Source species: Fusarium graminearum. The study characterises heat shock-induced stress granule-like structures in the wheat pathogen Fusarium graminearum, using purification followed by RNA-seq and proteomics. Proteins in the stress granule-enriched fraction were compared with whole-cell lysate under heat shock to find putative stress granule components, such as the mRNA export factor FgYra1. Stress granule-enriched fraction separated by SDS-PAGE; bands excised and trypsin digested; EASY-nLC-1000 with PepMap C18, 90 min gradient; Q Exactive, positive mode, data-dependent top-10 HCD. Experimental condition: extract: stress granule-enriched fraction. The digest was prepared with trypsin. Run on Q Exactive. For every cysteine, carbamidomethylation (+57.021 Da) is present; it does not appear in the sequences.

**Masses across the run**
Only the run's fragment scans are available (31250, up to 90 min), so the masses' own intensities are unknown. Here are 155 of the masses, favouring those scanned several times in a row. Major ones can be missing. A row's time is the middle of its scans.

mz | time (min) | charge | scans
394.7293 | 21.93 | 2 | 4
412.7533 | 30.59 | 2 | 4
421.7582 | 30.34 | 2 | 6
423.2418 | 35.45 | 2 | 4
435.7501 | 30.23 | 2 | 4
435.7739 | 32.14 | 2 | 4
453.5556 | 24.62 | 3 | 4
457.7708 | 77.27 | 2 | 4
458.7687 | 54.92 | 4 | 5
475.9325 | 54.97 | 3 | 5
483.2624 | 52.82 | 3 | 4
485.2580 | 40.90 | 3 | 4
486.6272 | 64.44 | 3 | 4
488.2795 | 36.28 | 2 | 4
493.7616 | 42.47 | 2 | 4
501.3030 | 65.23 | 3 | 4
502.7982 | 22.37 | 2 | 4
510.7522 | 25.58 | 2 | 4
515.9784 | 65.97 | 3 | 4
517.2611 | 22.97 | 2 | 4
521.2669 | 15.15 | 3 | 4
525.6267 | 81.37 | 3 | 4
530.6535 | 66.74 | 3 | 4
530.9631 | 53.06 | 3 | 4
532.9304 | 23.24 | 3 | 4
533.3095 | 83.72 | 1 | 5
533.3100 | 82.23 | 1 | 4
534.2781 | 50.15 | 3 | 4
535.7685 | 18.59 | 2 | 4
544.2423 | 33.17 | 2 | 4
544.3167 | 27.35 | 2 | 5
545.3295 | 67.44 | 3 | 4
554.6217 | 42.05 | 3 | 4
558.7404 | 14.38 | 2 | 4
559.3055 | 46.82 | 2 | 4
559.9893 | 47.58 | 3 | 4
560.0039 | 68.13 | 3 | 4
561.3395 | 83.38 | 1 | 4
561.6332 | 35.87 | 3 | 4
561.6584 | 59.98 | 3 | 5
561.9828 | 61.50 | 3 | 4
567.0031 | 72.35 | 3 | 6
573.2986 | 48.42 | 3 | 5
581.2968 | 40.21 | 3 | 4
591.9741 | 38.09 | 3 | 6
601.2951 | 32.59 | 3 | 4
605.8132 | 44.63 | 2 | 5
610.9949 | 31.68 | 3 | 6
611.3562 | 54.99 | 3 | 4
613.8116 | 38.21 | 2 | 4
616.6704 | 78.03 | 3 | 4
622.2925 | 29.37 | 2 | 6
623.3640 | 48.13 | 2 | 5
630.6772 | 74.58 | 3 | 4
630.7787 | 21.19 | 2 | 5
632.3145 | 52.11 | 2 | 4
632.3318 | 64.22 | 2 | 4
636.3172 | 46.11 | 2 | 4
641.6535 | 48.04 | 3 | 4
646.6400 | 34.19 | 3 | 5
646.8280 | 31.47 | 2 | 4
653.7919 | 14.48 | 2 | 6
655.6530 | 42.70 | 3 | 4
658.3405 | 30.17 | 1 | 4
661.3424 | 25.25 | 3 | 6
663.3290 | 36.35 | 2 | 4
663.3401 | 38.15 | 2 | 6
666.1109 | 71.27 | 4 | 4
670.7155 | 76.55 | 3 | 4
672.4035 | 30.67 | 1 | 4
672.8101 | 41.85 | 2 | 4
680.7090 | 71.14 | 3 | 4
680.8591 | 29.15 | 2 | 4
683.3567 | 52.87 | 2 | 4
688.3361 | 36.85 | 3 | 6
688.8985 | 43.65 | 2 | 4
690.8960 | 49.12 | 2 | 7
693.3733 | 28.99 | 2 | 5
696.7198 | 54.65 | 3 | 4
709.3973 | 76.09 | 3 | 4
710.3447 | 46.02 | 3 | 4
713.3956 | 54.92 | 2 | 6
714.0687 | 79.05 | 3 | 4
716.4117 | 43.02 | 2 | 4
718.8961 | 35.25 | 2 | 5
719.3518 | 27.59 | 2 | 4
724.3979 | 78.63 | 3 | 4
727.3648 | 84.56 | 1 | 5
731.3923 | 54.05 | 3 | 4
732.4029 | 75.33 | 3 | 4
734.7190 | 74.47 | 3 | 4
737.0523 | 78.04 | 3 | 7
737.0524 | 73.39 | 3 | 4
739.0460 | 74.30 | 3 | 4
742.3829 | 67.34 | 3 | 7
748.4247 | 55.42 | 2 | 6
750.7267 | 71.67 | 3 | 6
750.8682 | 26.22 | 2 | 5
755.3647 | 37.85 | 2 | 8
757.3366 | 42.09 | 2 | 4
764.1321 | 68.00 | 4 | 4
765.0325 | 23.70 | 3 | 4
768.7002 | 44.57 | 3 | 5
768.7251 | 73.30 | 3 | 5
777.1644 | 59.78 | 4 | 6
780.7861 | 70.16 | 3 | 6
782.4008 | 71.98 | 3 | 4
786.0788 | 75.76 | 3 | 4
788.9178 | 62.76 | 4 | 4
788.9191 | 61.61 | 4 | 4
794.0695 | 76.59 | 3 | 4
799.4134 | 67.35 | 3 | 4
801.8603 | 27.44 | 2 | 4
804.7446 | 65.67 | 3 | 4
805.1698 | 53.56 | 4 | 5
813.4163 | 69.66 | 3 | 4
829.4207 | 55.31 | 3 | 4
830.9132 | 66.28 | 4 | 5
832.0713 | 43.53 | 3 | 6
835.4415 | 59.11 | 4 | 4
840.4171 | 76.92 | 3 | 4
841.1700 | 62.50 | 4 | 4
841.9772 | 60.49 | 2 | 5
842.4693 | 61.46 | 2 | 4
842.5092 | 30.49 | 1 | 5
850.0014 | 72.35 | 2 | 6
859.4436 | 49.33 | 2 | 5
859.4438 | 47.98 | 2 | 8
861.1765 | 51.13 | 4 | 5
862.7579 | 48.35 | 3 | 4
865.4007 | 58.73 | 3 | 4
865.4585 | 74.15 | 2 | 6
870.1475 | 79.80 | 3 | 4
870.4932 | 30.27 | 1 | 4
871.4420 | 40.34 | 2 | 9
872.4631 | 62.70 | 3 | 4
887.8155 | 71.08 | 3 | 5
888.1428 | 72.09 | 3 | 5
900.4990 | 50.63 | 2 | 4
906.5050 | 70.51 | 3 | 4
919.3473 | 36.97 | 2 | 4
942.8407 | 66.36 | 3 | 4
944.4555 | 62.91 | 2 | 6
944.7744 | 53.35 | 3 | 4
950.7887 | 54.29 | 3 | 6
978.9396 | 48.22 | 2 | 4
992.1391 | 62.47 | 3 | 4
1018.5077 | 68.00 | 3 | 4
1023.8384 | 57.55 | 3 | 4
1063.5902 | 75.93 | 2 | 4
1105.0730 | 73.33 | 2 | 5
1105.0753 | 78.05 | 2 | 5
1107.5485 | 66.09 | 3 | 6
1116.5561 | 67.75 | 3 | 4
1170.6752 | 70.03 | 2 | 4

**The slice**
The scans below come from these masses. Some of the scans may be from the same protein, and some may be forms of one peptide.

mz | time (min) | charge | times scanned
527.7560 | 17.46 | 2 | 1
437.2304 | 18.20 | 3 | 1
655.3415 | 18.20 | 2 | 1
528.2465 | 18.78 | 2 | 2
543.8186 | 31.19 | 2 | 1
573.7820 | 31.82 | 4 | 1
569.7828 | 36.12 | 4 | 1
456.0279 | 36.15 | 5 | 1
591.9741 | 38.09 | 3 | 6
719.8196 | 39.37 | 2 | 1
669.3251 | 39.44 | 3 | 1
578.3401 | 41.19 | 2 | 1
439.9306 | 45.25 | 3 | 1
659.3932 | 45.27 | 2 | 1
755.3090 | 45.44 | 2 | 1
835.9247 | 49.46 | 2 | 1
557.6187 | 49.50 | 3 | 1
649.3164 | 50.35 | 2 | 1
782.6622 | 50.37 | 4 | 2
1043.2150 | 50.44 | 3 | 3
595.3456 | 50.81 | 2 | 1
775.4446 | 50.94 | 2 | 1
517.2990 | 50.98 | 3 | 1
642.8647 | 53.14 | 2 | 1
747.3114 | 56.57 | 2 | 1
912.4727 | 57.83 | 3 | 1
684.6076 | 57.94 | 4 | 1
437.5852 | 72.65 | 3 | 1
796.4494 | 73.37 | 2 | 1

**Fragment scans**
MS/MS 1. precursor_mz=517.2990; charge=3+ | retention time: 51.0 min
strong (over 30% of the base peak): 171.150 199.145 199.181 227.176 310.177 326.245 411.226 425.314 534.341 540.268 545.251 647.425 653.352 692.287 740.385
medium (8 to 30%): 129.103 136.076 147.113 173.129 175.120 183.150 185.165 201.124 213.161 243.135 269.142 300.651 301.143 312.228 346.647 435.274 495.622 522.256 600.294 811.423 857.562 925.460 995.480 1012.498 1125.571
Fragment annotation:
* 147.113 = y1 +K
* 310.177 = y2 +Y
* 411.226 = y3 +T
* 540.268 = y4 +E
* 653.352 = y5 +L
* 740.385 = y6 +S
* 811.423 = y7 +A
* 925.460 = y8 +N
* 1012.498 = y9 +S
* 1125.571 = y10 +L
* 227.176 = b2 +LI
* 326.245 = b3 +V
* 425.314 = b4 +V
* 129.103 = y1-H2O
* 522.256 = y4-H2O
* 199.181 = a2
* 171.150 = internal-VV-CO
* 173.129 = internal-LS-CO
* 185.165 = internal-IV-CO
* 199.145 = internal-VV
* 201.124 = internal-LS
* 213.161 = internal-IV
* 243.135 = internal-LE
* 312.228 = internal-IVV
* 136.076 = Y immonium
Likeliest peptide: LIVVLSNASLETYK
Estimated confidence: almost certain
Source protein: Uncharacterized protein (FUG_LOCUS350141, A0A2H3FU98, Gibberella zeae)
Probably mixed in: LRDCM[Oxidation]PLIVFIR, charge 3, m/z 516.95; its peaks: y1 175.120, y3 435.274, y4 534.341, b4 545.251, y5 647.425, b5 692.287, y7 857.562

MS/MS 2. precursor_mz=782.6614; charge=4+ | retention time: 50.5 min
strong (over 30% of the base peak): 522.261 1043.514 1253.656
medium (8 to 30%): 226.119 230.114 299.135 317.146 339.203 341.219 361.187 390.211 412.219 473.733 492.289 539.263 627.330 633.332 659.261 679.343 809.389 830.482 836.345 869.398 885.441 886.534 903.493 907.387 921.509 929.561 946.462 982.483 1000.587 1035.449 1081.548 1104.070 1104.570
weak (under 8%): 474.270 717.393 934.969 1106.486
Fragment annotation:
* 390.211 = y3 +SQR
* 633.332 = y5 +KD
* 946.462 = y8 +PTD
* 473.733 = y8++
* 1043.514 = y9 +P
* 522.261 = y9++
* 1253.656 = y11 +PI
* 627.330 = y11++
* 885.441 = y16++
* 934.969 = y17++ +V
* 1104.070 = y20++ +PQL
* 230.114 = b2 +TQ
* 317.146 = b3 +S
* 921.509 = b9
* 299.135 = b3-H2O
* 412.219 = b4-H2O
* 903.493 = b9-H2O
* 226.119 = internal-PQ
* 339.203 = internal-LPQ
* 341.219 = internal-QLV
* 1104.570 = y20++ M+1
Likeliest peptide: TQSLPPPSLPQLVAEQSTPIPPTDKDSQR
Estimated confidence: highly likely
Source protein: Uncharacterized protein (FUG_LOCUS350141, A0A2H3FU98, Gibberella zeae)

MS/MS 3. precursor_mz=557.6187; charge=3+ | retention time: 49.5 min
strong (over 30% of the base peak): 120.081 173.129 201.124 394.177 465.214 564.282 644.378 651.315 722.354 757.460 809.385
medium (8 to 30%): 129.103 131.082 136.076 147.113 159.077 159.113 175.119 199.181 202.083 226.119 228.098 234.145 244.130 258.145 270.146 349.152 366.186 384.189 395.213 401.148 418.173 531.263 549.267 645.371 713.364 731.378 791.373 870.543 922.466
Fragment annotation:
* 147.113 = y1 +K
* 234.145 = y2 +S
* 394.177 = y3 +C
* 465.214 = y4 +A
* 564.282 = y5 +V
* 651.315 = y6 +S
* 722.354 = y7 +A
* 809.385 = y8 +S
* 922.466 = y9 +L
* 201.124 = b2 +IS
* 129.103 = y1-H2O
* 791.373 = y8-H2O
* 731.378 = b7-H2O
* 173.129 = a2
* 131.082 = internal-SA-CO
* 159.077 = internal-SA
* 202.083 = internal-SN
* 258.145 = internal-ASV
* 349.152 = internal-SNF
* 418.173 = internal-SVAC
* 120.081 = F immonium
Likeliest peptide: ISISNFSLSASVACSK
Estimated confidence: almost certain
Source protein: Uncharacterized protein (FUG_LOCUS350141, A0A2H3FU98, Gibberella zeae)

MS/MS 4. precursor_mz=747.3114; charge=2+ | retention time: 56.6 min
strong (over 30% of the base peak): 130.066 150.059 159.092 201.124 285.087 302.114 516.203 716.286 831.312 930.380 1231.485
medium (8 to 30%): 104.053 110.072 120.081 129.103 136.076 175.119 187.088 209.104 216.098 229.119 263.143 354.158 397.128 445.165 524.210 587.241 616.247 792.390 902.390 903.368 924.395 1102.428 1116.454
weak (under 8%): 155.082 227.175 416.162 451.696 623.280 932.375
Fragment annotation:
* 150.059 = y1 +M
* 263.143 = y2 +I
* 445.165 = b3 +FCH
* 516.203 = b4 +A
* 587.241 = b5 +A
* 716.286 = b6 +E
* 831.312 = b7 +D
* 416.162 = b7++
* 930.380 = b8 +V
* 1116.454 = b9 +W
* 1231.485 = b10 +D
* 616.247 = b10++
* 902.390 = a8
* 201.124 = internal-DI-CO
* 209.104 = internal-HA
* 229.119 = internal-DI
* 302.114 = internal-WD
* 104.053 = M immonium
* 110.072 = H immonium
* 120.081 = F immonium
* 159.092 = W immonium
Likeliest peptide: FCHAAEDVWDIM
Estimated confidence: almost certain
Source protein: Uncharacterized protein (FUG_LOCUS350141, A0A2H3FU98, Gibberella zeae)

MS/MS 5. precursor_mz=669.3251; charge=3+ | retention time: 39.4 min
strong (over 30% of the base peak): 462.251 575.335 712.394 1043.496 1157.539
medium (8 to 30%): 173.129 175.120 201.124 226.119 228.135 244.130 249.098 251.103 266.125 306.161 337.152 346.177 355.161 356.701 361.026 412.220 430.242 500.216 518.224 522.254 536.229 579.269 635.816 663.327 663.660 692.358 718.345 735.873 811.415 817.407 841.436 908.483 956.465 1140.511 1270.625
Fragment annotation:
* 175.120 = y1 +R
* 306.161 = y2 +M
* 462.251 = y4 +GV
* 575.335 = y5 +I
* 712.394 = y6 +H
* 356.701 = y6++
* 841.436 = y7 +E
* 956.465 = y8 +D
* 1043.496 = y9 +S
* 522.254 = y9++
* 1157.539 = y10 +N
* 579.269 = y10++
* 1270.625 = y11 +L
* 635.816 = y11++
* 692.358 = y12++ +L
* 735.873 = y13++ +S
* 817.407 = y14++ +Y
* 412.220 = y7-H2O++
* 1140.511 = y10-NH3
* 355.161 = b3-H2O
* 518.224 = b4-H2O
* 718.345 = b6-H2O
* 663.327 = prec-H2O+++
* 173.129 = internal-SL-CO
* 201.124 = internal-SL
* 228.135 = internal-LN
* 244.130 = internal-DK
* 251.103 = internal-YS
Likeliest peptide: EDKYSLLNSDEHIGVMR
Estimated confidence: almost certain
Source protein: Uncharacterized protein (FUG_LOCUS350141, A0A2H3FU98, Gibberella zeae)

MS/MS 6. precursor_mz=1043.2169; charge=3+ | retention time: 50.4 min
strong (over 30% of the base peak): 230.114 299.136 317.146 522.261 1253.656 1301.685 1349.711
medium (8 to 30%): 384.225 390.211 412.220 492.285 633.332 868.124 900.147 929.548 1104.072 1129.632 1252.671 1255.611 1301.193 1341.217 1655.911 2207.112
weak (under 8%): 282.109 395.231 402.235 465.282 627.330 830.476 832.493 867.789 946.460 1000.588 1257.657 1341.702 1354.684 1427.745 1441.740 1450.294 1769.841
The same neutral mass as scan 2, at another charge and at about the same time. Shared peaks include that scan's b3, y3, y5, y8, y9++, y11, y11++ and y20++.
Fragment annotation:
* 390.211 = y3 +SQR
* 633.332 = y5 +KD
* 946.460 = y8 +PTD
* 522.261 = y9++ +P
* 1253.656 = y11 +PI
* 627.330 = y11++
* 1441.740 = y13 +ST
* 1104.072 = y20++
* 1301.193 = y24++
* 1349.711 = y25++ +P
* 230.114 = b2 +TQ
* 317.146 = b3 +S
* 299.136 = b3-H2O
* 412.220 = b4-H2O
* 395.231 = internal-SLPP
* 492.285 = internal-PPPSL
* 1301.685 = y24++ M+1
Likeliest peptide: TQSLPPPSLPQLVAEQSTPIPPTDKDSQR
Estimated confidence: almost certain
Source protein: Uncharacterized protein (FUG_LOCUS350141, A0A2H3FU98, Gibberella zeae)

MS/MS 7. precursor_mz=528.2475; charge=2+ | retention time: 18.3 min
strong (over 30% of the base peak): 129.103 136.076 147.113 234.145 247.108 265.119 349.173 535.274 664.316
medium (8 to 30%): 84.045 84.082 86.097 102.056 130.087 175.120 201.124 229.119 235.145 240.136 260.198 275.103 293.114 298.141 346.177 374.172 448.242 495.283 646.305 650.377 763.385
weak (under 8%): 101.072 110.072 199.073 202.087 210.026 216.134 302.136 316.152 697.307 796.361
Fragment annotation:
* 147.113 = y1 +K
* 234.145 = y2 +S
* 349.173 = y3 +N[Deamidated]
* 448.242 = y4 +V
* 535.274 = y5 +S
* 664.316 = y6 +E
* 763.385 = y7 +V
* 293.114 = b2 +EY
* 129.103 = y1-H2O
* 130.087 = y1-NH3
* 216.134 = y2-H2O
* 646.305 = y6-H2O
* 275.103 = b2-H2O
* 374.172 = b3-H2O
* 102.056 = a1
* 265.119 = a2
* 201.124 = internal-VE-CO
* 229.119 = internal-VE
* 298.141 = internal-VES-H2O
* 302.136 = internal-SVN[Deamidated]
* 316.152 = internal-VES
* 84.045 = E-H2O immonium
* 84.082 = K-NH3 immonium
* 136.076 = Y immonium
Likeliest peptide: EYVESVN[Deamidated]SK
Estimated confidence: almost certain
Source protein: Uncharacterized protein (FUG_LOCUS350141, A0A2H3FU98, Gibberella zeae)

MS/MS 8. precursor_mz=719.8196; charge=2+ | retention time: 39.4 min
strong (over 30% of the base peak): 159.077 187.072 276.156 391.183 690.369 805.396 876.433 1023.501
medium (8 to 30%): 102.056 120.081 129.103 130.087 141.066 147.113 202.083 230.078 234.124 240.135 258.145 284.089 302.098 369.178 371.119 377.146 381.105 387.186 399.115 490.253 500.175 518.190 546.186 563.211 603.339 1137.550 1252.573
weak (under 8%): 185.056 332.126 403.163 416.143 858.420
Fragment annotation:
* 147.113 = y1 +K
* 276.156 = y2 +E
* 391.183 = y3 +D
* 490.253 = y4 +V
* 603.339 = y5 +L
* 690.369 = y6 +S
* 805.396 = y7 +D
* 876.433 = y8 +A
* 1023.501 = y9 +F
* 1137.550 = y10 +N
* 1252.573 = y11 +D
* 187.072 = b2 +GE
* 302.098 = b3 +D
* 416.143 = b4 +N
* 563.211 = b5 +F
* 129.103 = y1-H2O
* 130.087 = y1-NH3
* 258.145 = y2-H2O
* 858.420 = y8-H2O
* 284.089 = b3-H2O
* 399.115 = b4-NH3
* 546.186 = b5-NH3
* 159.077 = a2
* 202.083 = internal-DN-CO
* 230.078 = internal-DN
* 377.146 = internal-DNF
* 387.186 = internal-ADSL
* 102.056 = E immonium
* 120.081 = F immonium
Likeliest peptide: GEDNFADSLVDEK
Estimated confidence: almost certain
Source protein: Uncharacterized protein (FUG_LOCUS350141, A0A2H3FU98, Gibberella zeae)

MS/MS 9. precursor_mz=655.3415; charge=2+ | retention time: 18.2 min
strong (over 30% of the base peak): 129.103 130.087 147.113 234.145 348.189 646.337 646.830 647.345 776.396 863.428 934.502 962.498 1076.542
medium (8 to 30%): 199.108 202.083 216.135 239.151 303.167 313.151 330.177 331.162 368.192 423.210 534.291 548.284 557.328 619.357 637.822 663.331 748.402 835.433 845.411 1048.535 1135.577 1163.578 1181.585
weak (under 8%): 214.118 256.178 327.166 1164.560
Fragment annotation:
* 147.113 = y1 +K
* 234.145 = y2 +S
* 348.189 = y3 +N
* 534.291 = y5 +SV
* 663.331 = y6 +E
* 256.178 = b2 +VR
* 548.284 = b4 +EY
* 776.396 = b6 +VE
* 863.428 = b7 +S
* 962.498 = b8 +V
* 1076.542 = b9 +N
* 1163.578 = b10 +S
* 129.103 = y1-H2O
* 130.087 = y1-NH3
* 216.135 = y2-H2O
* 330.177 = y3-H2O
* 331.162 = y3-NH3
* 239.151 = b2-NH3
* 368.192 = b3-NH3
* 845.411 = b7-H2O
* 423.210 = b7-H2O++
* 748.402 = a6
* 835.433 = a7
* 934.502 = a8
* 1135.577 = a10
* 646.337 = prec-H2O++
* 646.830 = prec-NH3++
* 202.083 = internal-NS
* 214.118 = internal-VN
Likeliest peptide: VREYVESVNSK
Estimated confidence: almost certain
Source protein: Uncharacterized protein (FUG_LOCUS350141, A0A2H3FU98, Gibberella zeae)

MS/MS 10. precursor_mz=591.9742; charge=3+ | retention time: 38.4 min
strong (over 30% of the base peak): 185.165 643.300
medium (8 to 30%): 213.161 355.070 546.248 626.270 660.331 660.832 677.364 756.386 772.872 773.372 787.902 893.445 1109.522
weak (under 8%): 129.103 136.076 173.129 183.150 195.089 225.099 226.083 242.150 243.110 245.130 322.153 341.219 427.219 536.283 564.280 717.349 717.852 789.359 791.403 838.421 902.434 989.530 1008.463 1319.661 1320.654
Fragment annotation:
* 225.099 = y3++ +NCR
* 546.248 = y4 +P
* 643.300 = y5 +P
* 322.153 = y5++
* 756.386 = y6 +L
* 893.445 = y7 +H
* 1008.463 = y8 +D
* 1109.522 = y9 +T
* 1319.661 = y11 +PI
* 660.331 = y11++
* 717.349 = y12++ +N
* 213.161 = b2 +VI
* 341.219 = b3 +Q
* 626.270 = y5-NH3
* 772.872 = y13-NH3++
* 791.403 = b14-H2O++
* 185.165 = a2
* 242.150 = internal-IQ
* 243.110 = internal-QN
* 427.219 = internal-PITD
* 564.280 = internal-PITDH
* 677.364 = internal-PITDHL
* 660.832 = y11++ M+1
* 717.852 = y12++ M+1
* 773.372 = y13-NH3++ M+1
* 1320.654 = y11 M+1
Likeliest peptide: VIQNPITDHLPPNCR
Estimated confidence: almost certain
Source protein: Uncharacterized protein (FUG_LOCUS350141, A0A2H3FU98, Gibberella zeae)

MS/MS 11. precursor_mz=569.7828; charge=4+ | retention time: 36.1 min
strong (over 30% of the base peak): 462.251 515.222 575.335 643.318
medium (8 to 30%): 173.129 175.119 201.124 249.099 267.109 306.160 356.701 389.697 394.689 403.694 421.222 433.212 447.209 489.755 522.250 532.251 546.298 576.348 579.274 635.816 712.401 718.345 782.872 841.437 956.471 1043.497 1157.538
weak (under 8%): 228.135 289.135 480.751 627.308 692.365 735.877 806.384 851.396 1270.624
Against scan 5, the neutral mass is about 270.15 Da heavier. Shared peaks include scan 5's y9, y9++, y10, y10++, y11, y11++, y12++ and y13++.
Fragment annotation:
* 175.119 = y1 +R
* 306.160 = y2 +M
* 462.251 = y4 +GV
* 575.335 = y5 +I
* 712.401 = y6 +H
* 356.701 = y6++
* 841.437 = y7 +E
* 421.222 = y7++
* 956.471 = y8 +D
* 1043.497 = y9 +S
* 522.250 = y9++
* 1157.538 = y10 +N
* 579.274 = y10++
* 1270.624 = y11 +L
* 635.816 = y11++
* 692.365 = y12++ +L
* 735.877 = y13++ +S
* 515.222 = b4
* 643.318 = b5 +K
* 806.384 = b6 +Y
* 403.694 = b6++
* 447.209 = b7++ +S
* 718.345 = b12++
* 782.872 = b13++ +E
* 851.396 = b14++ +H
* 289.135 = y2-NH3
* 627.308 = y11-NH3++
* 394.689 = b6-H2O++
* 173.129 = internal-SL-CO
* 201.124 = internal-SL
* 228.135 = internal-LN
* 249.099 = internal-EH-H2O
* 267.109 = internal-EH
Likeliest peptide: NREDKYSLLNSDEHIGVMR
Estimated confidence: almost certain
Source protein: Uncharacterized protein (FUG_LOCUS350141, A0A2H3FU98, Gibberella zeae)

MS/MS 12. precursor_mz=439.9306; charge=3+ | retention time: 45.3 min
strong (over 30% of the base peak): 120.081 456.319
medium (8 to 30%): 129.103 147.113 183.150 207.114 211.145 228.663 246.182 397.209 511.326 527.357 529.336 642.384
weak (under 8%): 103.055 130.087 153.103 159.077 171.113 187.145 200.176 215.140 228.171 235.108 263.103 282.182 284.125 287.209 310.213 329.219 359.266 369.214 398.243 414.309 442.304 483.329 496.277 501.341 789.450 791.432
Fragment annotation:
* 147.113 = y1 +K
* 246.182 = y2 +V
* 359.266 = y3 +L
* 456.319 = y4 +P
* 228.663 = y4++
* 527.357 = y5 +A
* 642.384 = y6 +D
* 789.450 = y7 +F
* 228.171 = b2 +KV
* 329.219 = b3 +T
* 442.304 = b4 +L
* 529.336 = b5 +S
* 791.432 = b7 +FD
* 129.103 = y1-H2O
* 130.087 = y1-NH3
* 211.145 = b2-NH3
* 511.326 = b5-H2O
* 200.176 = a2
* 414.309 = a4
* 501.341 = a5
* 187.145 = internal-TL-CO
* 207.114 = internal-SF-CO
* 215.140 = internal-TL
* 235.108 = internal-SF
* 263.103 = internal-FD
* 282.182 = internal-APL
* 284.125 = internal-DAP
* 310.213 = internal-PLV
* 397.209 = internal-DAPL
* 120.081 = F immonium
Likeliest peptide: KVTLSFDAPLVK
Estimated confidence: almost certain
Source protein: Uncharacterized protein (FUG_LOCUS350141, A0A2H3FU98, Gibberella zeae)

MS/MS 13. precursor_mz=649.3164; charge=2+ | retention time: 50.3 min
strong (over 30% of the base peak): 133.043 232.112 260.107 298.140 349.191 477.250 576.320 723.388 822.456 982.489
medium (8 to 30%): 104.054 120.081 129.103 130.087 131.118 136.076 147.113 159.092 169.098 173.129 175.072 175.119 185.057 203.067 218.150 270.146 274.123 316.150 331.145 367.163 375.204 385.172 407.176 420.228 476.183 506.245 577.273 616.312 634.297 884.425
Fragment annotation:
* 147.113 = y1 +K
* 218.150 = y2 +A
* 349.191 = y3 +M
* 420.228 = y4 +A
* 477.250 = y5 +G
* 576.320 = y6 +V
* 723.388 = y7 +F
* 822.456 = y8 +V
* 982.489 = y9 +C
* 203.067 = b2 +DS
* 316.150 = b3 +I
* 476.183 = b4 +C
* 129.103 = y1-H2O
* 130.087 = y1-NH3
* 185.057 = b2-H2O
* 298.140 = b3-H2O
* 175.072 = a2
* 232.112 = internal-CV-CO
* 260.107 = internal-CV
* 274.123 = internal-IC
* 331.145 = internal-GAMA
* 375.204 = internal-FVGA
* 407.176 = internal-CVF
* 506.245 = internal-CVFV
* 104.054 = M immonium
* 120.081 = F immonium
* 133.043 = C(cam) immonium
Likeliest peptide: DSICVFVGAMAK
Estimated confidence: almost certain
Source protein: Uncharacterized protein (FUG_LOCUS350141, A0A2H3FU98, Gibberella zeae)

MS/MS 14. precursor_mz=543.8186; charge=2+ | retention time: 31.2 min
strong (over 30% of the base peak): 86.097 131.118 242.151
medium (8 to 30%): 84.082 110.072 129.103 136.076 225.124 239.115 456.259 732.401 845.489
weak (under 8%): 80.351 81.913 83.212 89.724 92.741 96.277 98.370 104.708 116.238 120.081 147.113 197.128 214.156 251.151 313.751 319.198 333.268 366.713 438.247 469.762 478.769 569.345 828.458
Fragment annotation:
* 147.113 = y1 +K
* 319.198 = y3 +TA
* 456.259 = y4 +H
* 569.345 = y5 +I
* 732.401 = y6 +Y
* 366.713 = y6++
* 845.489 = y7 +I
* 242.151 = b2 +LQ
* 129.103 = y1-H2O
* 438.247 = y4-H2O
* 828.458 = y7-NH3
* 478.769 = y8-NH3++
* 225.124 = b2-NH3
* 214.156 = a2
* 239.115 = internal-HT
* 251.151 = internal-IH
* 84.082 = K-NH3 immonium
* 86.097 = L/I immonium
* 110.072 = H immonium
* 136.076 = Y immonium
Likeliest peptide: LQIYIHTAK
Estimated confidence: almost certain
Source protein: Uncharacterized protein (FUG_LOCUS350141, A0A2H3FU98, Gibberella zeae)

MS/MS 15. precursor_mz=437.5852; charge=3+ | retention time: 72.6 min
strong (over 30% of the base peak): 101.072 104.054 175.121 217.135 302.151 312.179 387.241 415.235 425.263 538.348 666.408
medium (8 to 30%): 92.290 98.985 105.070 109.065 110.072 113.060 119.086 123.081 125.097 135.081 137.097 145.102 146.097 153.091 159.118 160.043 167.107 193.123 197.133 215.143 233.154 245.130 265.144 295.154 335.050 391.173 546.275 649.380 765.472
Fragment annotation:
* 175.121 = y1 +R
* 312.179 = y2 +H
* 425.263 = y3 +L
* 538.348 = y4 +L
* 666.408 = y5 +Q
* 765.472 = y6 +V
* 245.130 = b2 +[Delta:H(2)C(2)]-FA
* 302.151 = b3 +G
* 415.235 = b4 +L
* 546.275 = b5 +M
* 295.154 = y2-NH3
* 649.380 = y5-NH3
* 146.097 = a1
* 217.135 = a2
* 387.241 = a4
* 101.072 = Q immonium
* 104.054 = M immonium
* 110.072 = H immonium
Likeliest peptide: [Delta:H(2)C(2)]-FAGLMVQLLHR
Estimated confidence: highly likely
Source protein: Uncharacterized protein (FUG_LOCUS350141, A0A2H3FU98, Gibberella zeae)

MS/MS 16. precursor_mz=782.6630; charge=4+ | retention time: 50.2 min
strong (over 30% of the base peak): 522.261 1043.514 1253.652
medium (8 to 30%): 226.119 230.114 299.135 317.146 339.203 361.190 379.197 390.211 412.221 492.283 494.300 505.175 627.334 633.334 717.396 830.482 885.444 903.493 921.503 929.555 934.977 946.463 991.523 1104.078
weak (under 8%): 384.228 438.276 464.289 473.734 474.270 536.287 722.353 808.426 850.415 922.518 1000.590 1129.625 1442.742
Same neutral mass as scan 6, at another charge and at about the same time. The peaks in common include scan 6's b3, y3, y5, y8, y9++, y11, y11++ and y20++.
Fragment annotation:
* 390.211 = y3 +SQR
* 633.334 = y5 +KD
* 946.463 = y8 +PTD
* 473.734 = y8++
* 1043.514 = y9 +P
* 522.261 = y9++
* 1253.652 = y11 +PI
* 627.334 = y11++
* 885.444 = y16++
* 934.977 = y17++ +V
* 991.523 = y18++ +L
* 1104.078 = y20++ +PQ
* 230.114 = b2 +TQ
* 317.146 = b3 +S
* 808.426 = b8
* 921.503 = b9 +L
* 299.135 = b3-H2O
* 412.221 = b4-H2O
* 903.493 = b9-H2O
* 226.119 = internal-PQ
* 339.203 = internal-LPQ
* 379.197 = internal-PPPS
* 438.276 = internal-PQLV
* 492.283 = internal-PPPSL
Likeliest peptide: TQSLPPPSLPQLVAEQSTPIPPTDKDSQR
Estimated confidence: highly likely
Source protein: Uncharacterized protein (FUG_LOCUS350141, A0A2H3FU98, Gibberella zeae)

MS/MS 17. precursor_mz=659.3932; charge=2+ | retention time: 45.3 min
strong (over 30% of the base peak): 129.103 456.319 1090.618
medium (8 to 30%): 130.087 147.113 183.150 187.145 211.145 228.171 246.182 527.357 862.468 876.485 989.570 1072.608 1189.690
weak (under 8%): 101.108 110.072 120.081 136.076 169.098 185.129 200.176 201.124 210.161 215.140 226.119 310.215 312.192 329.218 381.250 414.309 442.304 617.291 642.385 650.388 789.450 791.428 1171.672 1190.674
Same neutral mass as scan 12, at another charge and at about the same time. Recurring here: scan 12's b4, b7, y1, y2, y4, y5, y6 and y7.
Fragment annotation:
* 147.113 = y1 +K
* 246.182 = y2 +V
* 456.319 = y4 +PL
* 527.357 = y5 +A
* 642.385 = y6 +D
* 789.450 = y7 +F
* 876.485 = y8 +S
* 989.570 = y9 +L
* 1090.618 = y10 +T
* 1189.690 = y11 +V
* 228.171 = b2 +KV
* 329.218 = b3 +T
* 442.304 = b4 +L
* 791.428 = b7 +SFD
* 862.468 = b8 +A
* 1072.608 = b10 +PL
* 1171.672 = b11 +V
* 129.103 = y1-H2O
* 130.087 = y1-NH3
* 210.161 = b2-H2O
* 211.145 = b2-NH3
* 312.192 = b3-NH3
* 101.108 = a1
* 200.176 = a2
* 414.309 = a4
* 650.388 = prec-H2O++
* 169.098 = internal-AP
* 187.145 = internal-TL-CO
* 201.124 = internal-VT
* 215.140 = internal-TL
* 310.215 = internal-PLV
* 381.250 = internal-APLV
* 120.081 = F immonium
Likeliest peptide: KVTLSFDAPLVK
Estimated confidence: almost certain
Source protein: Uncharacterized protein (FUG_LOCUS350141, A0A2H3FU98, Gibberella zeae)

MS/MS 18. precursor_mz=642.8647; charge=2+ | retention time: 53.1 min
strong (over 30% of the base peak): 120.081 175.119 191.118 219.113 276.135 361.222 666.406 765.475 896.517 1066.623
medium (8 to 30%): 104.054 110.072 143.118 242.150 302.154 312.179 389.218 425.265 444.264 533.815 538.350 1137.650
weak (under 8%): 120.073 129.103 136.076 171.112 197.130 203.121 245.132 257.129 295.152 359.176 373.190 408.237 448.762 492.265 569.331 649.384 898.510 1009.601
Relative to scan 15, the neutral mass is about 26.02 Da lighter. The peaks in common include that scan's y1, y2, y3, y4, y5 and y6. Shifted by that mass: scan 15's b2 to 219.113, b3 to 276.135, b4 to 389.218.
Fragment annotation:
* 175.119 = y1 +R
* 312.179 = y2 +H
* 425.265 = y3 +L
* 538.350 = y4 +L
* 666.406 = y5 +Q
* 765.475 = y6 +V
* 896.517 = y7 +M
* 448.762 = y7++
* 1009.601 = y8 +L
* 1066.623 = y9 +G
* 533.815 = y9++
* 1137.650 = y10 +A
* 569.331 = y10++
* 219.113 = b2 +FA
* 276.135 = b3 +G
* 389.218 = b4 +L
* 295.152 = y2-NH3
* 408.237 = y3-NH3
* 649.384 = y5-NH3
* 191.118 = a2
* 361.222 = a4
* 143.118 = internal-GL-CO
* 171.112 = internal-GL
* 242.150 = internal-QL
* 245.132 = internal-LM
* 302.154 = internal-GLM
* 359.176 = internal-MVQ
* 373.190 = internal-AGLM
* 104.054 = M immonium
* 110.072 = H immonium
* 120.081 = F immonium
Likeliest peptide: FAGLMVQLLHR
Estimated confidence: almost certain
Source protein: Uncharacterized protein (FUG_LOCUS350141, A0A2H3FU98, Gibberella zeae)

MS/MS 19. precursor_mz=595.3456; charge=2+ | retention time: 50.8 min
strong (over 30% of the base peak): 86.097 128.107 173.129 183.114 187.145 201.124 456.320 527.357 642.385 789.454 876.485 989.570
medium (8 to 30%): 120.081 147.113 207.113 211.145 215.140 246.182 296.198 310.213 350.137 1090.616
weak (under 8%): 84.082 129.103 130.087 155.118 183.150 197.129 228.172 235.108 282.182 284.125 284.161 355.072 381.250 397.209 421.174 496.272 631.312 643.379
Against scan 12, the neutral mass is about 128.09 Da lighter. Recurring here: scan 12's y1, y2, y4, y5, y6 and y7. Moved by the same mass: that scan's b3 to 201.124 (b2 here).
Fragment annotation:
* 147.113 = y1 +K
* 246.182 = y2 +V
* 456.320 = y4 +PL
* 527.357 = y5 +A
* 642.385 = y6 +D
* 789.454 = y7 +F
* 876.485 = y8 +S
* 989.570 = y9 +L
* 1090.616 = y10 +T
* 201.124 = b2 +VT
* 129.103 = y1-H2O
* 130.087 = y1-NH3
* 228.172 = y2-H2O
* 183.114 = b2-H2O
* 296.198 = b3-H2O
* 173.129 = a2
* 183.150 = internal-PL-CO
* 187.145 = internal-TL-CO
* 197.129 = internal-TL-H2O
* 207.113 = internal-SF-CO
* 211.145 = internal-PL
* 215.140 = internal-TL
* 235.108 = internal-SF
* 282.182 = internal-APL
* 284.125 = internal-DAP
* 310.213 = internal-PLV
* 350.137 = internal-SFD
* 381.250 = internal-APLV
* 397.209 = internal-DAPL
* 421.174 = internal-SFDA
* 84.082 = K-NH3 immonium
* 86.097 = L/I immonium
* 120.081 = F immonium
Likeliest peptide: VTLSFDAPLVK
Estimated confidence: almost certain
Source protein: Uncharacterized protein (FUG_LOCUS350141, A0A2H3FU98, Gibberella zeae)

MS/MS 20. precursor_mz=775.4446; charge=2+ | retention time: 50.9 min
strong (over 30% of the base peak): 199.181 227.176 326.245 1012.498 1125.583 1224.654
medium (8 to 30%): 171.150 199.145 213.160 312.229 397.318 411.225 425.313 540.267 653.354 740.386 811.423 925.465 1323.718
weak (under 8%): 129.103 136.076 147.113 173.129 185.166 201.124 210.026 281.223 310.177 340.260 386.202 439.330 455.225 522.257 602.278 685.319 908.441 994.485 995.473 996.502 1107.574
Same neutral mass as scan 1, in a different charge state and at about the same time. Shared peaks include that scan's y3, y4, y5, y6, y7, y8, y9 and y10.
Fragment annotation:
* 147.113 = y1 +K
* 310.177 = y2 +Y
* 411.225 = y3 +T
* 540.267 = y4 +E
* 653.354 = y5 +L
* 740.386 = y6 +S
* 811.423 = y7 +A
* 925.465 = y8 +N
* 1012.498 = y9 +S
* 1125.583 = y10 +L
* 1224.654 = y11 +V
* 1323.718 = y12 +V
* 227.176 = b2 +LI
* 326.245 = b3 +V
* 425.313 = b4 +V
* 129.103 = y1-H2O
* 522.257 = y4-H2O
* 908.441 = y8-NH3
* 994.485 = y9-H2O
* 995.473 = y9-NH3
* 1107.574 = y10-H2O
* 199.181 = a2
* 397.318 = a4
* 171.150 = internal-VV-CO
* 173.129 = internal-LS-CO
* 185.166 = internal-IV-CO
* 199.145 = internal-VV
* 201.124 = internal-LS
* 213.160 = internal-IV
* 312.229 = internal-IVV
* 386.202 = internal-LSNA
* 136.076 = Y immonium
Likeliest peptide: LIVVLSNASLETYK
Estimated confidence: almost certain
Source protein: Uncharacterized protein (FUG_LOCUS350141, A0A2H3FU98, Gibberella zeae)

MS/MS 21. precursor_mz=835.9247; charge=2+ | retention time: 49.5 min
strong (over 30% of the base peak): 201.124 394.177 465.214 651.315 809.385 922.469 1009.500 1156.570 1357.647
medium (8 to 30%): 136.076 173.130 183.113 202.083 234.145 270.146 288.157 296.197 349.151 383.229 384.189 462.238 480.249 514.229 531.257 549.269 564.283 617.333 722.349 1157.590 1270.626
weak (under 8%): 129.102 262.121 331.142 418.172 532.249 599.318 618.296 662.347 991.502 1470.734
The same neutral mass as scan 3, at another charge and at about the same time. Shared peaks include scan 3's y2, y3, y4, y5, y6, y7, y8 and y9.
Fragment annotation:
* 234.145 = y2 +SK
* 394.177 = y3 +C
* 465.214 = y4 +A
* 564.283 = y5 +V
* 651.315 = y6 +S
* 722.349 = y7 +A
* 809.385 = y8 +S
* 922.469 = y9 +L
* 1009.500 = y10 +S
* 1156.570 = y11 +F
* 1357.647 = y13 +SN
* 1470.734 = y14 +I
* 201.124 = b2 +IS
* 662.347 = b6
* 129.102 = y1-H2O
* 183.113 = b2-H2O
* 296.197 = b3-H2O
* 383.229 = b4-H2O
* 173.130 = a2
* 202.083 = internal-SN
* 262.121 = internal-NF
* 270.146 = internal-SIS-H2O
* 288.157 = internal-SIS
* 331.142 = internal-VAC
* 349.151 = internal-SNF
* 462.238 = internal-ISNF
Likeliest peptide: ISISNFSLSASVACSK
Estimated confidence: almost certain
Source protein: Uncharacterized protein (FUG_LOCUS350141, A0A2H3FU98, Gibberella zeae)

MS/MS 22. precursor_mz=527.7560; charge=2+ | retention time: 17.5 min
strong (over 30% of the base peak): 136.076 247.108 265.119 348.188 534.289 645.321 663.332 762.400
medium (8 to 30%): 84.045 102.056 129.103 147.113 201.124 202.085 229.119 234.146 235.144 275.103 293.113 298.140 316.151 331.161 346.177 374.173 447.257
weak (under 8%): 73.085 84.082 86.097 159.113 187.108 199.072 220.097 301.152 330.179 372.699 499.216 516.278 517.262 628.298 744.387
Compared with scan 7, this peptide measures about 0.98 Da lighter. The peaks in common include that scan's b2, y1 and y2. Moved by the same mass: scan 7's y3 to 348.188, y4 to 447.257, y5 to 534.289, y6 to 663.332, y7 to 762.400.
Fragment annotation:
* 147.113 = y1 +K
* 234.146 = y2 +S
* 348.188 = y3 +N
* 447.257 = y4 +V
* 534.289 = y5 +S
* 663.332 = y6 +E
* 762.400 = y7 +V
* 293.113 = b2 +EY
* 129.103 = y1-H2O
* 330.179 = y3-H2O
* 331.161 = y3-NH3
* 516.278 = y5-H2O
* 517.262 = y5-NH3
* 645.321 = y6-H2O
* 744.387 = y7-H2O
* 372.699 = y7-H2O++
* 275.103 = b2-H2O
* 374.173 = b3-H2O
* 102.056 = a1
* 265.119 = a2
* 159.113 = internal-SV-CO
* 187.108 = internal-SV
* 201.124 = internal-VE-CO
* 229.119 = internal-VE
* 298.140 = internal-VES-H2O
* 301.152 = internal-SVN
* 316.151 = internal-VES
* 84.045 = E-H2O immonium
* 84.082 = K-NH3 immonium
* 136.076 = Y immonium
Likeliest peptide: EYVESVNSK
Estimated confidence: almost certain
Source protein: Uncharacterized protein (FUG_LOCUS350141, A0A2H3FU98, Gibberella zeae)

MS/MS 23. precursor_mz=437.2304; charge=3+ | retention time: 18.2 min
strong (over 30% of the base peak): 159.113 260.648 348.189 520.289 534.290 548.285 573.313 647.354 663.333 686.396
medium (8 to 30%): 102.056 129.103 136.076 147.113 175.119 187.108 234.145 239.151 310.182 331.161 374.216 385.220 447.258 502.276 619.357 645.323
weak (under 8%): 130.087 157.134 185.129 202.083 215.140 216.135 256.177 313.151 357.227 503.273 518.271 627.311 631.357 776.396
The same neutral mass as scan 9, in a different charge state and at about the same time. Shared peaks include scan 9's b2, b4, b6, y1, y2, y3, y5 and y6.
Fragment annotation:
* 147.113 = y1 +K
* 234.145 = y2 +S
* 348.189 = y3 +N
* 447.258 = y4 +V
* 534.290 = y5 +S
* 663.333 = y6 +E
* 256.177 = b2 +VR
* 385.220 = b3 +E
* 548.285 = b4 +Y
* 647.354 = b5 +V
* 776.396 = b6 +E
* 129.103 = y1-H2O
* 130.087 = y1-NH3
* 216.135 = y2-H2O
* 331.161 = y3-NH3
* 645.323 = y6-H2O
* 239.151 = b2-NH3
* 357.227 = a3
* 520.289 = a4
* 619.357 = a5
* 202.083 = internal-NS
* 102.056 = E immonium
* 136.076 = Y immonium
Likeliest peptide: VREYVESVNSK
Estimated confidence: almost certain
Source protein: Uncharacterized protein (FUG_LOCUS350141, A0A2H3FU98, Gibberella zeae)
Probably mixed in: SVLAQAQR, charge 2, m/z 436.75; its peaks: y1 175.119, b2 187.108, y3 374.216, y4 502.276, y5 573.313, y6 686.396

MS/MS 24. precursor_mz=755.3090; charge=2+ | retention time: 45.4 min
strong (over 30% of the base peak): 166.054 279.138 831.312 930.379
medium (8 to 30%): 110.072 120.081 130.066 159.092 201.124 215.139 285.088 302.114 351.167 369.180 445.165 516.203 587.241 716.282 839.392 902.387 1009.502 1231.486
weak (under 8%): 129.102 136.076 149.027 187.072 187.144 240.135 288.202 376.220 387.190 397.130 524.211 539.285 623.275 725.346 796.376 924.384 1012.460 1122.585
Against scan 4, this peptide measures about 16.00 Da heavier. Recurring here: that scan's b3, b4, b5, b6, b7, b8 and b10. Moved by the same mass: scan 4's y1 to 166.054, y2 to 279.138.
Fragment annotation:
* 166.054 = y1 +M[Oxidation]
* 279.138 = y2 +I
* 445.165 = b3 +FCH
* 516.203 = b4 +A
* 587.241 = b5 +A
* 716.282 = b6 +E
* 831.312 = b7 +D
* 930.379 = b8 +V
* 1231.486 = b10 +WD
* 215.139 = y2-CH4SO
* 902.387 = a8
* 302.114 = internal-WD
* 110.072 = H immonium
* 120.081 = F immonium
* 159.092 = W immonium
Likeliest peptide: FCHAAEDVWDIM[Oxidation]
Estimated confidence: almost certain
Source protein: Uncharacterized protein (FUG_LOCUS350141, A0A2H3FU98, Gibberella zeae)
Probably mixed in: EGVTLGLGGSFDTQK, charge 2, m/z 754.88; its peaks: b2 187.072, y3 376.220, b4 387.190, y6 725.346, y8 839.392, y10 1009.502, y11 1122.585

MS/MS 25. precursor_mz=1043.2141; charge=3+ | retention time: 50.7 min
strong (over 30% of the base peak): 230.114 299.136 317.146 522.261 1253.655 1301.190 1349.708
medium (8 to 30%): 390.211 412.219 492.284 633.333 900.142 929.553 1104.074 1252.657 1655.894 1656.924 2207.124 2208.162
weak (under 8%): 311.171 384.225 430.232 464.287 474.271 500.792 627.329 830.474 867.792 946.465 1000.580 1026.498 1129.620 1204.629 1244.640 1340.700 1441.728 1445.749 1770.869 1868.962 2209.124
Same neutral mass as scan 16, in a different charge state and at about the same time. Recurring here: scan 16's b3, y3, y5, y8, y9++, y11, y11++ and y20++.
Fragment annotation:
* 390.211 = y3 +SQR
* 633.333 = y5 +KD
* 946.465 = y8 +PTD
* 522.261 = y9++ +P
* 1253.655 = y11 +PI
* 627.329 = y11++
* 1441.728 = y13 +ST
* 2207.124 = y20
* 1104.074 = y20++
* 1252.657 = y23++ +PSL
* 1301.190 = y24++ +P
* 1349.708 = y25++ +P
* 230.114 = b2 +TQ
* 317.146 = b3 +S
* 430.232 = b4 +L
* 1340.700 = y25-H2O++
* 299.136 = b3-H2O
* 412.219 = b4-H2O
* 492.284 = internal-PPPSL
Likeliest peptide: TQSLPPPSLPQLVAEQSTPIPPTDKDSQR
Estimated confidence: highly likely
Source protein: Uncharacterized protein (FUG_LOCUS350141, A0A2H3FU98, Gibberella zeae)

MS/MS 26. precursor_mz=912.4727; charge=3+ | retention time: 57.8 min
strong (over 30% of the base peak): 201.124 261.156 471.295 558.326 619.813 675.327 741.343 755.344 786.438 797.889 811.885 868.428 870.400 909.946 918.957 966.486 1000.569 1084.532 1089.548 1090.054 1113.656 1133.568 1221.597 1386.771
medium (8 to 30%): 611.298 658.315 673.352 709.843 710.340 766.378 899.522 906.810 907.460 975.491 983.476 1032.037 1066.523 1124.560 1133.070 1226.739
Fragment annotation:
* 261.156 = y2 +NK
* 471.295 = y4 +PI
* 558.326 = y5 +S
* 673.352 = y6 +D
* 786.438 = y7 +L
* 899.522 = y8 +L
* 1000.569 = y9 +T
* 1113.656 = y10 +L
* 1226.739 = y11 +L
* 1386.771 = y12 +C
* 658.315 = b6
* 870.400 = b8 +PD
* 983.476 = b9 +I
* 1084.532 = b10 +T
* 1221.597 = b11 +H
* 611.298 = b11++
* 675.327 = b12++ +Q
* 755.344 = b13++ +C
* 811.885 = b14++ +L
* 868.428 = b15++ +L
* 918.957 = b16++ +T
* 975.491 = b17++ +L
* 1032.037 = b18++ +L
* 1089.548 = b19++ +D
* 1133.070 = b20++ +S
* 1066.523 = b10-H2O
* 909.946 = b16-H2O++
* 966.486 = b17-H2O++
* 1124.560 = b20-NH3++
* 201.124 = a2
* 1090.054 = b19++ M+1
* 1133.568 = b20++ M+1
Likeliest peptide: DISDARPDITHQCLLTLLDSPINK
Estimated confidence: almost certain
Source protein: Uncharacterized protein (FUG_LOCUS350141, A0A2H3FU98, Gibberella zeae)

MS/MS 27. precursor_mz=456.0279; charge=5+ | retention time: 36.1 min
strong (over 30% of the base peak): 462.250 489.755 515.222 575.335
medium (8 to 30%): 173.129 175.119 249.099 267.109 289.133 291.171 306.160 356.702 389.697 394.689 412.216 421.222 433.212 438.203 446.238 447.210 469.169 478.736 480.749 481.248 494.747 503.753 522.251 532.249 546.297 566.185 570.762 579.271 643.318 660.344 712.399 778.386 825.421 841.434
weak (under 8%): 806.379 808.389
The same neutral mass as scan 11, at another charge and at about the same time. Shared peaks include scan 11's y4, y5, y6, y6++, y7, y7++, y9++ and y10++.
Fragment annotation:
* 175.119 = y1 +R
* 306.160 = y2 +M
* 462.250 = y4 +GV
* 575.335 = y5 +I
* 712.399 = y6 +H
* 356.702 = y6++
* 841.434 = y7 +E
* 421.222 = y7++
* 478.736 = y8++ +D
* 522.251 = y9++ +S
* 579.271 = y10++ +N
* 515.222 = b4
* 643.318 = b5 +K
* 806.379 = b6 +Y
* 447.210 = b7++ +S
* 503.753 = b8++ +L
* 289.133 = y2-NH3
* 412.216 = y7-H2O++
* 570.762 = y10-NH3++
* 394.689 = b6-H2O++
* 438.203 = b7-H2O++
* 494.747 = b8-H2O++
* 778.386 = a6
* 249.099 = internal-EH-H2O
* 267.109 = internal-EH
* 469.169 = internal-SDEH
Likeliest peptide: NREDKYSLLNSDEHIGVMR
Estimated confidence: almost certain
Source protein: Uncharacterized protein (FUG_LOCUS350141, A0A2H3FU98, Gibberella zeae)

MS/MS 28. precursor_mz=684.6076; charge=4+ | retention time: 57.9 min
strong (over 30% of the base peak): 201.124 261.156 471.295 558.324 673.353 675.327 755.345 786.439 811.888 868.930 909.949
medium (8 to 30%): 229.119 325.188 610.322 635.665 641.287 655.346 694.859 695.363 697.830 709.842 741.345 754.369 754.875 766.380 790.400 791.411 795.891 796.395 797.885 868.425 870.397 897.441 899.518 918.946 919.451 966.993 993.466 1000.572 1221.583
Same neutral mass as scan 26, at another charge and at about the same time. The peaks in common include scan 26's b16++, y2, y4, y5, y6, y7, y8 and y9.
Fragment annotation:
* 261.156 = y2 +NK
* 471.295 = y4 +PI
* 558.324 = y5 +S
* 673.353 = y6 +D
* 786.439 = y7 +L
* 899.518 = y8 +L
* 1000.572 = y9 +T
* 229.119 = b2 +DI
* 870.397 = b8
* 1221.583 = b11 +ITH
* 675.327 = b12++ +Q
* 755.345 = b13++ +C
* 811.888 = b14++ +L
* 868.425 = b15++ +L
* 918.946 = b16++ +T
* 655.346 = y6-H2O
* 641.287 = b6-NH3
* 909.949 = b16-H2O++
* 966.993 = b17-NH3++
* 201.124 = a2
* 325.188 = internal-PIN
* 868.930 = b15++ M+1
* 919.451 = b16++ M+1
Likeliest peptide: DISDARPDITHQCLLTLLDSPINK
Estimated confidence: almost certain
Source protein: Uncharacterized protein (FUG_LOCUS350141, A0A2H3FU98, Gibberella zeae)

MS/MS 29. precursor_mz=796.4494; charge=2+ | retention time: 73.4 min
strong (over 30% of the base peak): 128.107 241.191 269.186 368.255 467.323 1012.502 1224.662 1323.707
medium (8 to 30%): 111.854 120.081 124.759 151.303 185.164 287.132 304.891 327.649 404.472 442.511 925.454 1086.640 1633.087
Fragment annotation:
* 925.454 = y8
* 1012.502 = y9 +S
* 1224.662 = y11 +VL
* 1323.707 = y12 +V
* 269.186 = b2 +[Acetyl]-LI
* 368.255 = b3 +V
* 467.323 = b4 +V
* 128.107 = a1
* 241.191 = a2
Likeliest peptide: [Acetyl]-LIVVLSNASLETYK
Estimated confidence: less likely
Source protein: Uncharacterized protein (FUG_LOCUS350141, A0A2H3FU98, Gibberella zeae), if the peptide is right

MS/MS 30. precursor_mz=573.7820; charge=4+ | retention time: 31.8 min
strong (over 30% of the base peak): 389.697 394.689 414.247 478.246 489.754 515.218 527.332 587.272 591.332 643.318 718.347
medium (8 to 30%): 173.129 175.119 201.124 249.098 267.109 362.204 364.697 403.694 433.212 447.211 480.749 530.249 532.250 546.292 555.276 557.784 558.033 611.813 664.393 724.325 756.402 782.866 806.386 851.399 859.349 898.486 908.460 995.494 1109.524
Relative to scan 27, the neutral mass is about 16.00 Da heavier. The peaks in common include scan 27's b4, b5, b6, b7++ and y1. Shifted by that mass, divided by the ion's charge: that scan's y4 to 478.246, y5 to 591.332, y6++ to 364.697, y9++ to 530.249, y10++ to 587.272.
Fragment annotation:
* 175.119 = y1 +R
* 478.246 = y4 +GVM[Oxidation]
* 591.332 = y5 +I
* 364.697 = y6++ +H
* 530.249 = y9++ +SDE
* 587.272 = y10++ +N
* 515.218 = b4
* 643.318 = b5 +K
* 806.386 = b6 +Y
* 403.694 = b6++
* 447.211 = b7++ +S
* 718.347 = b12++
* 782.866 = b13++ +E
* 851.399 = b14++ +H
* 414.247 = y4-CH4SO
* 527.332 = y5-CH4SO
* 664.393 = y6-CH4SO
* 908.460 = y8-CH4SO
* 995.494 = y9-CH4SO
* 555.276 = y10-CH4SO++
* 394.689 = b6-H2O++
* 557.784 = prec-CH4SO++++
* 173.129 = internal-SL-CO
* 201.124 = internal-SL
* 249.098 = internal-EH-H2O
* 267.109 = internal-EH
* 558.033 = prec-CH4SO++++ M+1
Likeliest peptide: NREDKYSLLNSDEHIGVM[Oxidation]R
Estimated confidence: almost certain
Source protein: Uncharacterized protein (FUG_LOCUS350141, A0A2H3FU98, Gibberella zeae)

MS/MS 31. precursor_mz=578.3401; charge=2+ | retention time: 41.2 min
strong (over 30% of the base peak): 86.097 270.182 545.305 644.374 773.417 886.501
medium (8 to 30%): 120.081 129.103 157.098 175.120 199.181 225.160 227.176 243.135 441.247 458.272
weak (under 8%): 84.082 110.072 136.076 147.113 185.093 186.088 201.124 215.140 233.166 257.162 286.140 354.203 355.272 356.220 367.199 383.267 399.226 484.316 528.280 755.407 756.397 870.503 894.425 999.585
Fragment annotation:
* 175.120 = y1 +R
* 458.272 = y4 +PSV
* 545.305 = y5 +S
* 644.374 = y6 +V
* 773.417 = y7 +E
* 886.501 = y8 +I
* 999.585 = y9 +L
* 157.098 = b2 +GV
* 270.182 = b3 +L
* 383.267 = b4 +I
* 257.162 = y2-NH3
* 441.247 = y4-NH3
* 528.280 = y5-NH3
* 755.407 = y7-H2O
* 756.397 = y7-NH3
* 129.103 = a2
* 355.272 = a4
* 185.093 = internal-SP
* 199.181 = internal-LI-CO
* 215.140 = internal-IE-CO
* 227.176 = internal-LI
* 243.135 = internal-IE
* 356.220 = internal-LIE
* 86.097 = L/I immonium
Likeliest peptide: GVLIEVSPSVR
Estimated confidence: almost certain
Source protein: Uncharacterized protein (FUG_LOCUS350141, A0A2H3FU98, Gibberella zeae)

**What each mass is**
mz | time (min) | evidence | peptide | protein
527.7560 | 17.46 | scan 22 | EYVESVNSK | Uncharacterized protein (A0A2H3FU98)
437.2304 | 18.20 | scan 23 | VREYVESVNSK | Uncharacterized protein (A0A2H3FU98)
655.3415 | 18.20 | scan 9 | VREYVESVNSK | Uncharacterized protein (A0A2H3FU98)
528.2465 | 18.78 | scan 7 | EYVESVN[Deamidated]SK | Uncharacterized protein (A0A2H3FU98)
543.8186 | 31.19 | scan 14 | LQIYIHTAK | Uncharacterized protein (A0A2H3FU98)
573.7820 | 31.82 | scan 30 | NREDKYSLLNSDEHIGVM[Oxidation]R | Uncharacterized protein (A0A2H3FU98)
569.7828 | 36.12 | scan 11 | NREDKYSLLNSDEHIGVMR | Uncharacterized protein (A0A2H3FU98)
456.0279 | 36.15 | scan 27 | NREDKYSLLNSDEHIGVMR | Uncharacterized protein (A0A2H3FU98)
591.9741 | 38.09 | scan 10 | VIQNPITDHLPPNCR | Uncharacterized protein (A0A2H3FU98)
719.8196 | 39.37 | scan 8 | GEDNFADSLVDEK | Uncharacterized protein (A0A2H3FU98)
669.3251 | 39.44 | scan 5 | EDKYSLLNSDEHIGVMR | Uncharacterized protein (A0A2H3FU98)
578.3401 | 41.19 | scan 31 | GVLIEVSPSVR | Uncharacterized protein (A0A2H3FU98)
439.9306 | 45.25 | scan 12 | KVTLSFDAPLVK | Uncharacterized protein (A0A2H3FU98)
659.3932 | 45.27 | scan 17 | KVTLSFDAPLVK | Uncharacterized protein (A0A2H3FU98)
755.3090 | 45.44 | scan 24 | FCHAAEDVWDIM[Oxidation] | Uncharacterized protein (A0A2H3FU98)
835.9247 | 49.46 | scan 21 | ISISNFSLSASVACSK | Uncharacterized protein (A0A2H3FU98)
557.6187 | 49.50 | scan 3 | ISISNFSLSASVACSK | Uncharacterized protein (A0A2H3FU98)
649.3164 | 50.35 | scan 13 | DSICVFVGAMAK | Uncharacterized protein (A0A2H3FU98)
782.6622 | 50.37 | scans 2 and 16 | TQSLPPPSLPQLVAEQSTPIPPTDKDSQR | Uncharacterized protein (A0A2H3FU98)
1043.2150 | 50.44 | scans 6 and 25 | TQSLPPPSLPQLVAEQSTPIPPTDKDSQR | Uncharacterized protein (A0A2H3FU98)
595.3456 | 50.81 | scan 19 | VTLSFDAPLVK | Uncharacterized protein (A0A2H3FU98)
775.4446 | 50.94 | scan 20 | LIVVLSNASLETYK | Uncharacterized protein (A0A2H3FU98)
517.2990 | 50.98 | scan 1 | LIVVLSNASLETYK | Uncharacterized protein (A0A2H3FU98)
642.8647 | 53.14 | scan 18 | FAGLMVQLLHR | Uncharacterized protein (A0A2H3FU98)
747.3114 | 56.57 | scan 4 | FCHAAEDVWDIM | Uncharacterized protein (A0A2H3FU98)
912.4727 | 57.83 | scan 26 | DISDARPDITHQCLLTLLDSPINK | Uncharacterized protein (A0A2H3FU98)
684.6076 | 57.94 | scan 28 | DISDARPDITHQCLLTLLDSPINK | Uncharacterized protein (A0A2H3FU98)
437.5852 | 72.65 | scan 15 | [Delta:H(2)C(2)]-FAGLMVQLLHR | Uncharacterized protein (A0A2H3FU98)
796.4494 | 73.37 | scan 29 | [Acetyl]-LIVVLSNASLETYK (only a guess) | Uncharacterized protein (A0A2H3FU98), if the peptide is right

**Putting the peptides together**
- Scans 1, 2, 3, 4, 5, 6, 7, 8, 9, 10, 11, 12, 13, 14, 15, 16, 17, 18, 19, 20, 21, 22, 23, 24, 25, 26, 27, 28, 30 and 31: 17 peptides of Uncharacterized protein (FUG_LOCUS350141, A0A2H3FU98, Gibberella zeae). These scans cover residues 16-58, 67-85, 90-113, 117-136, 144-154 and 169-259 of its 259 residues. Scan 29 may belong here too.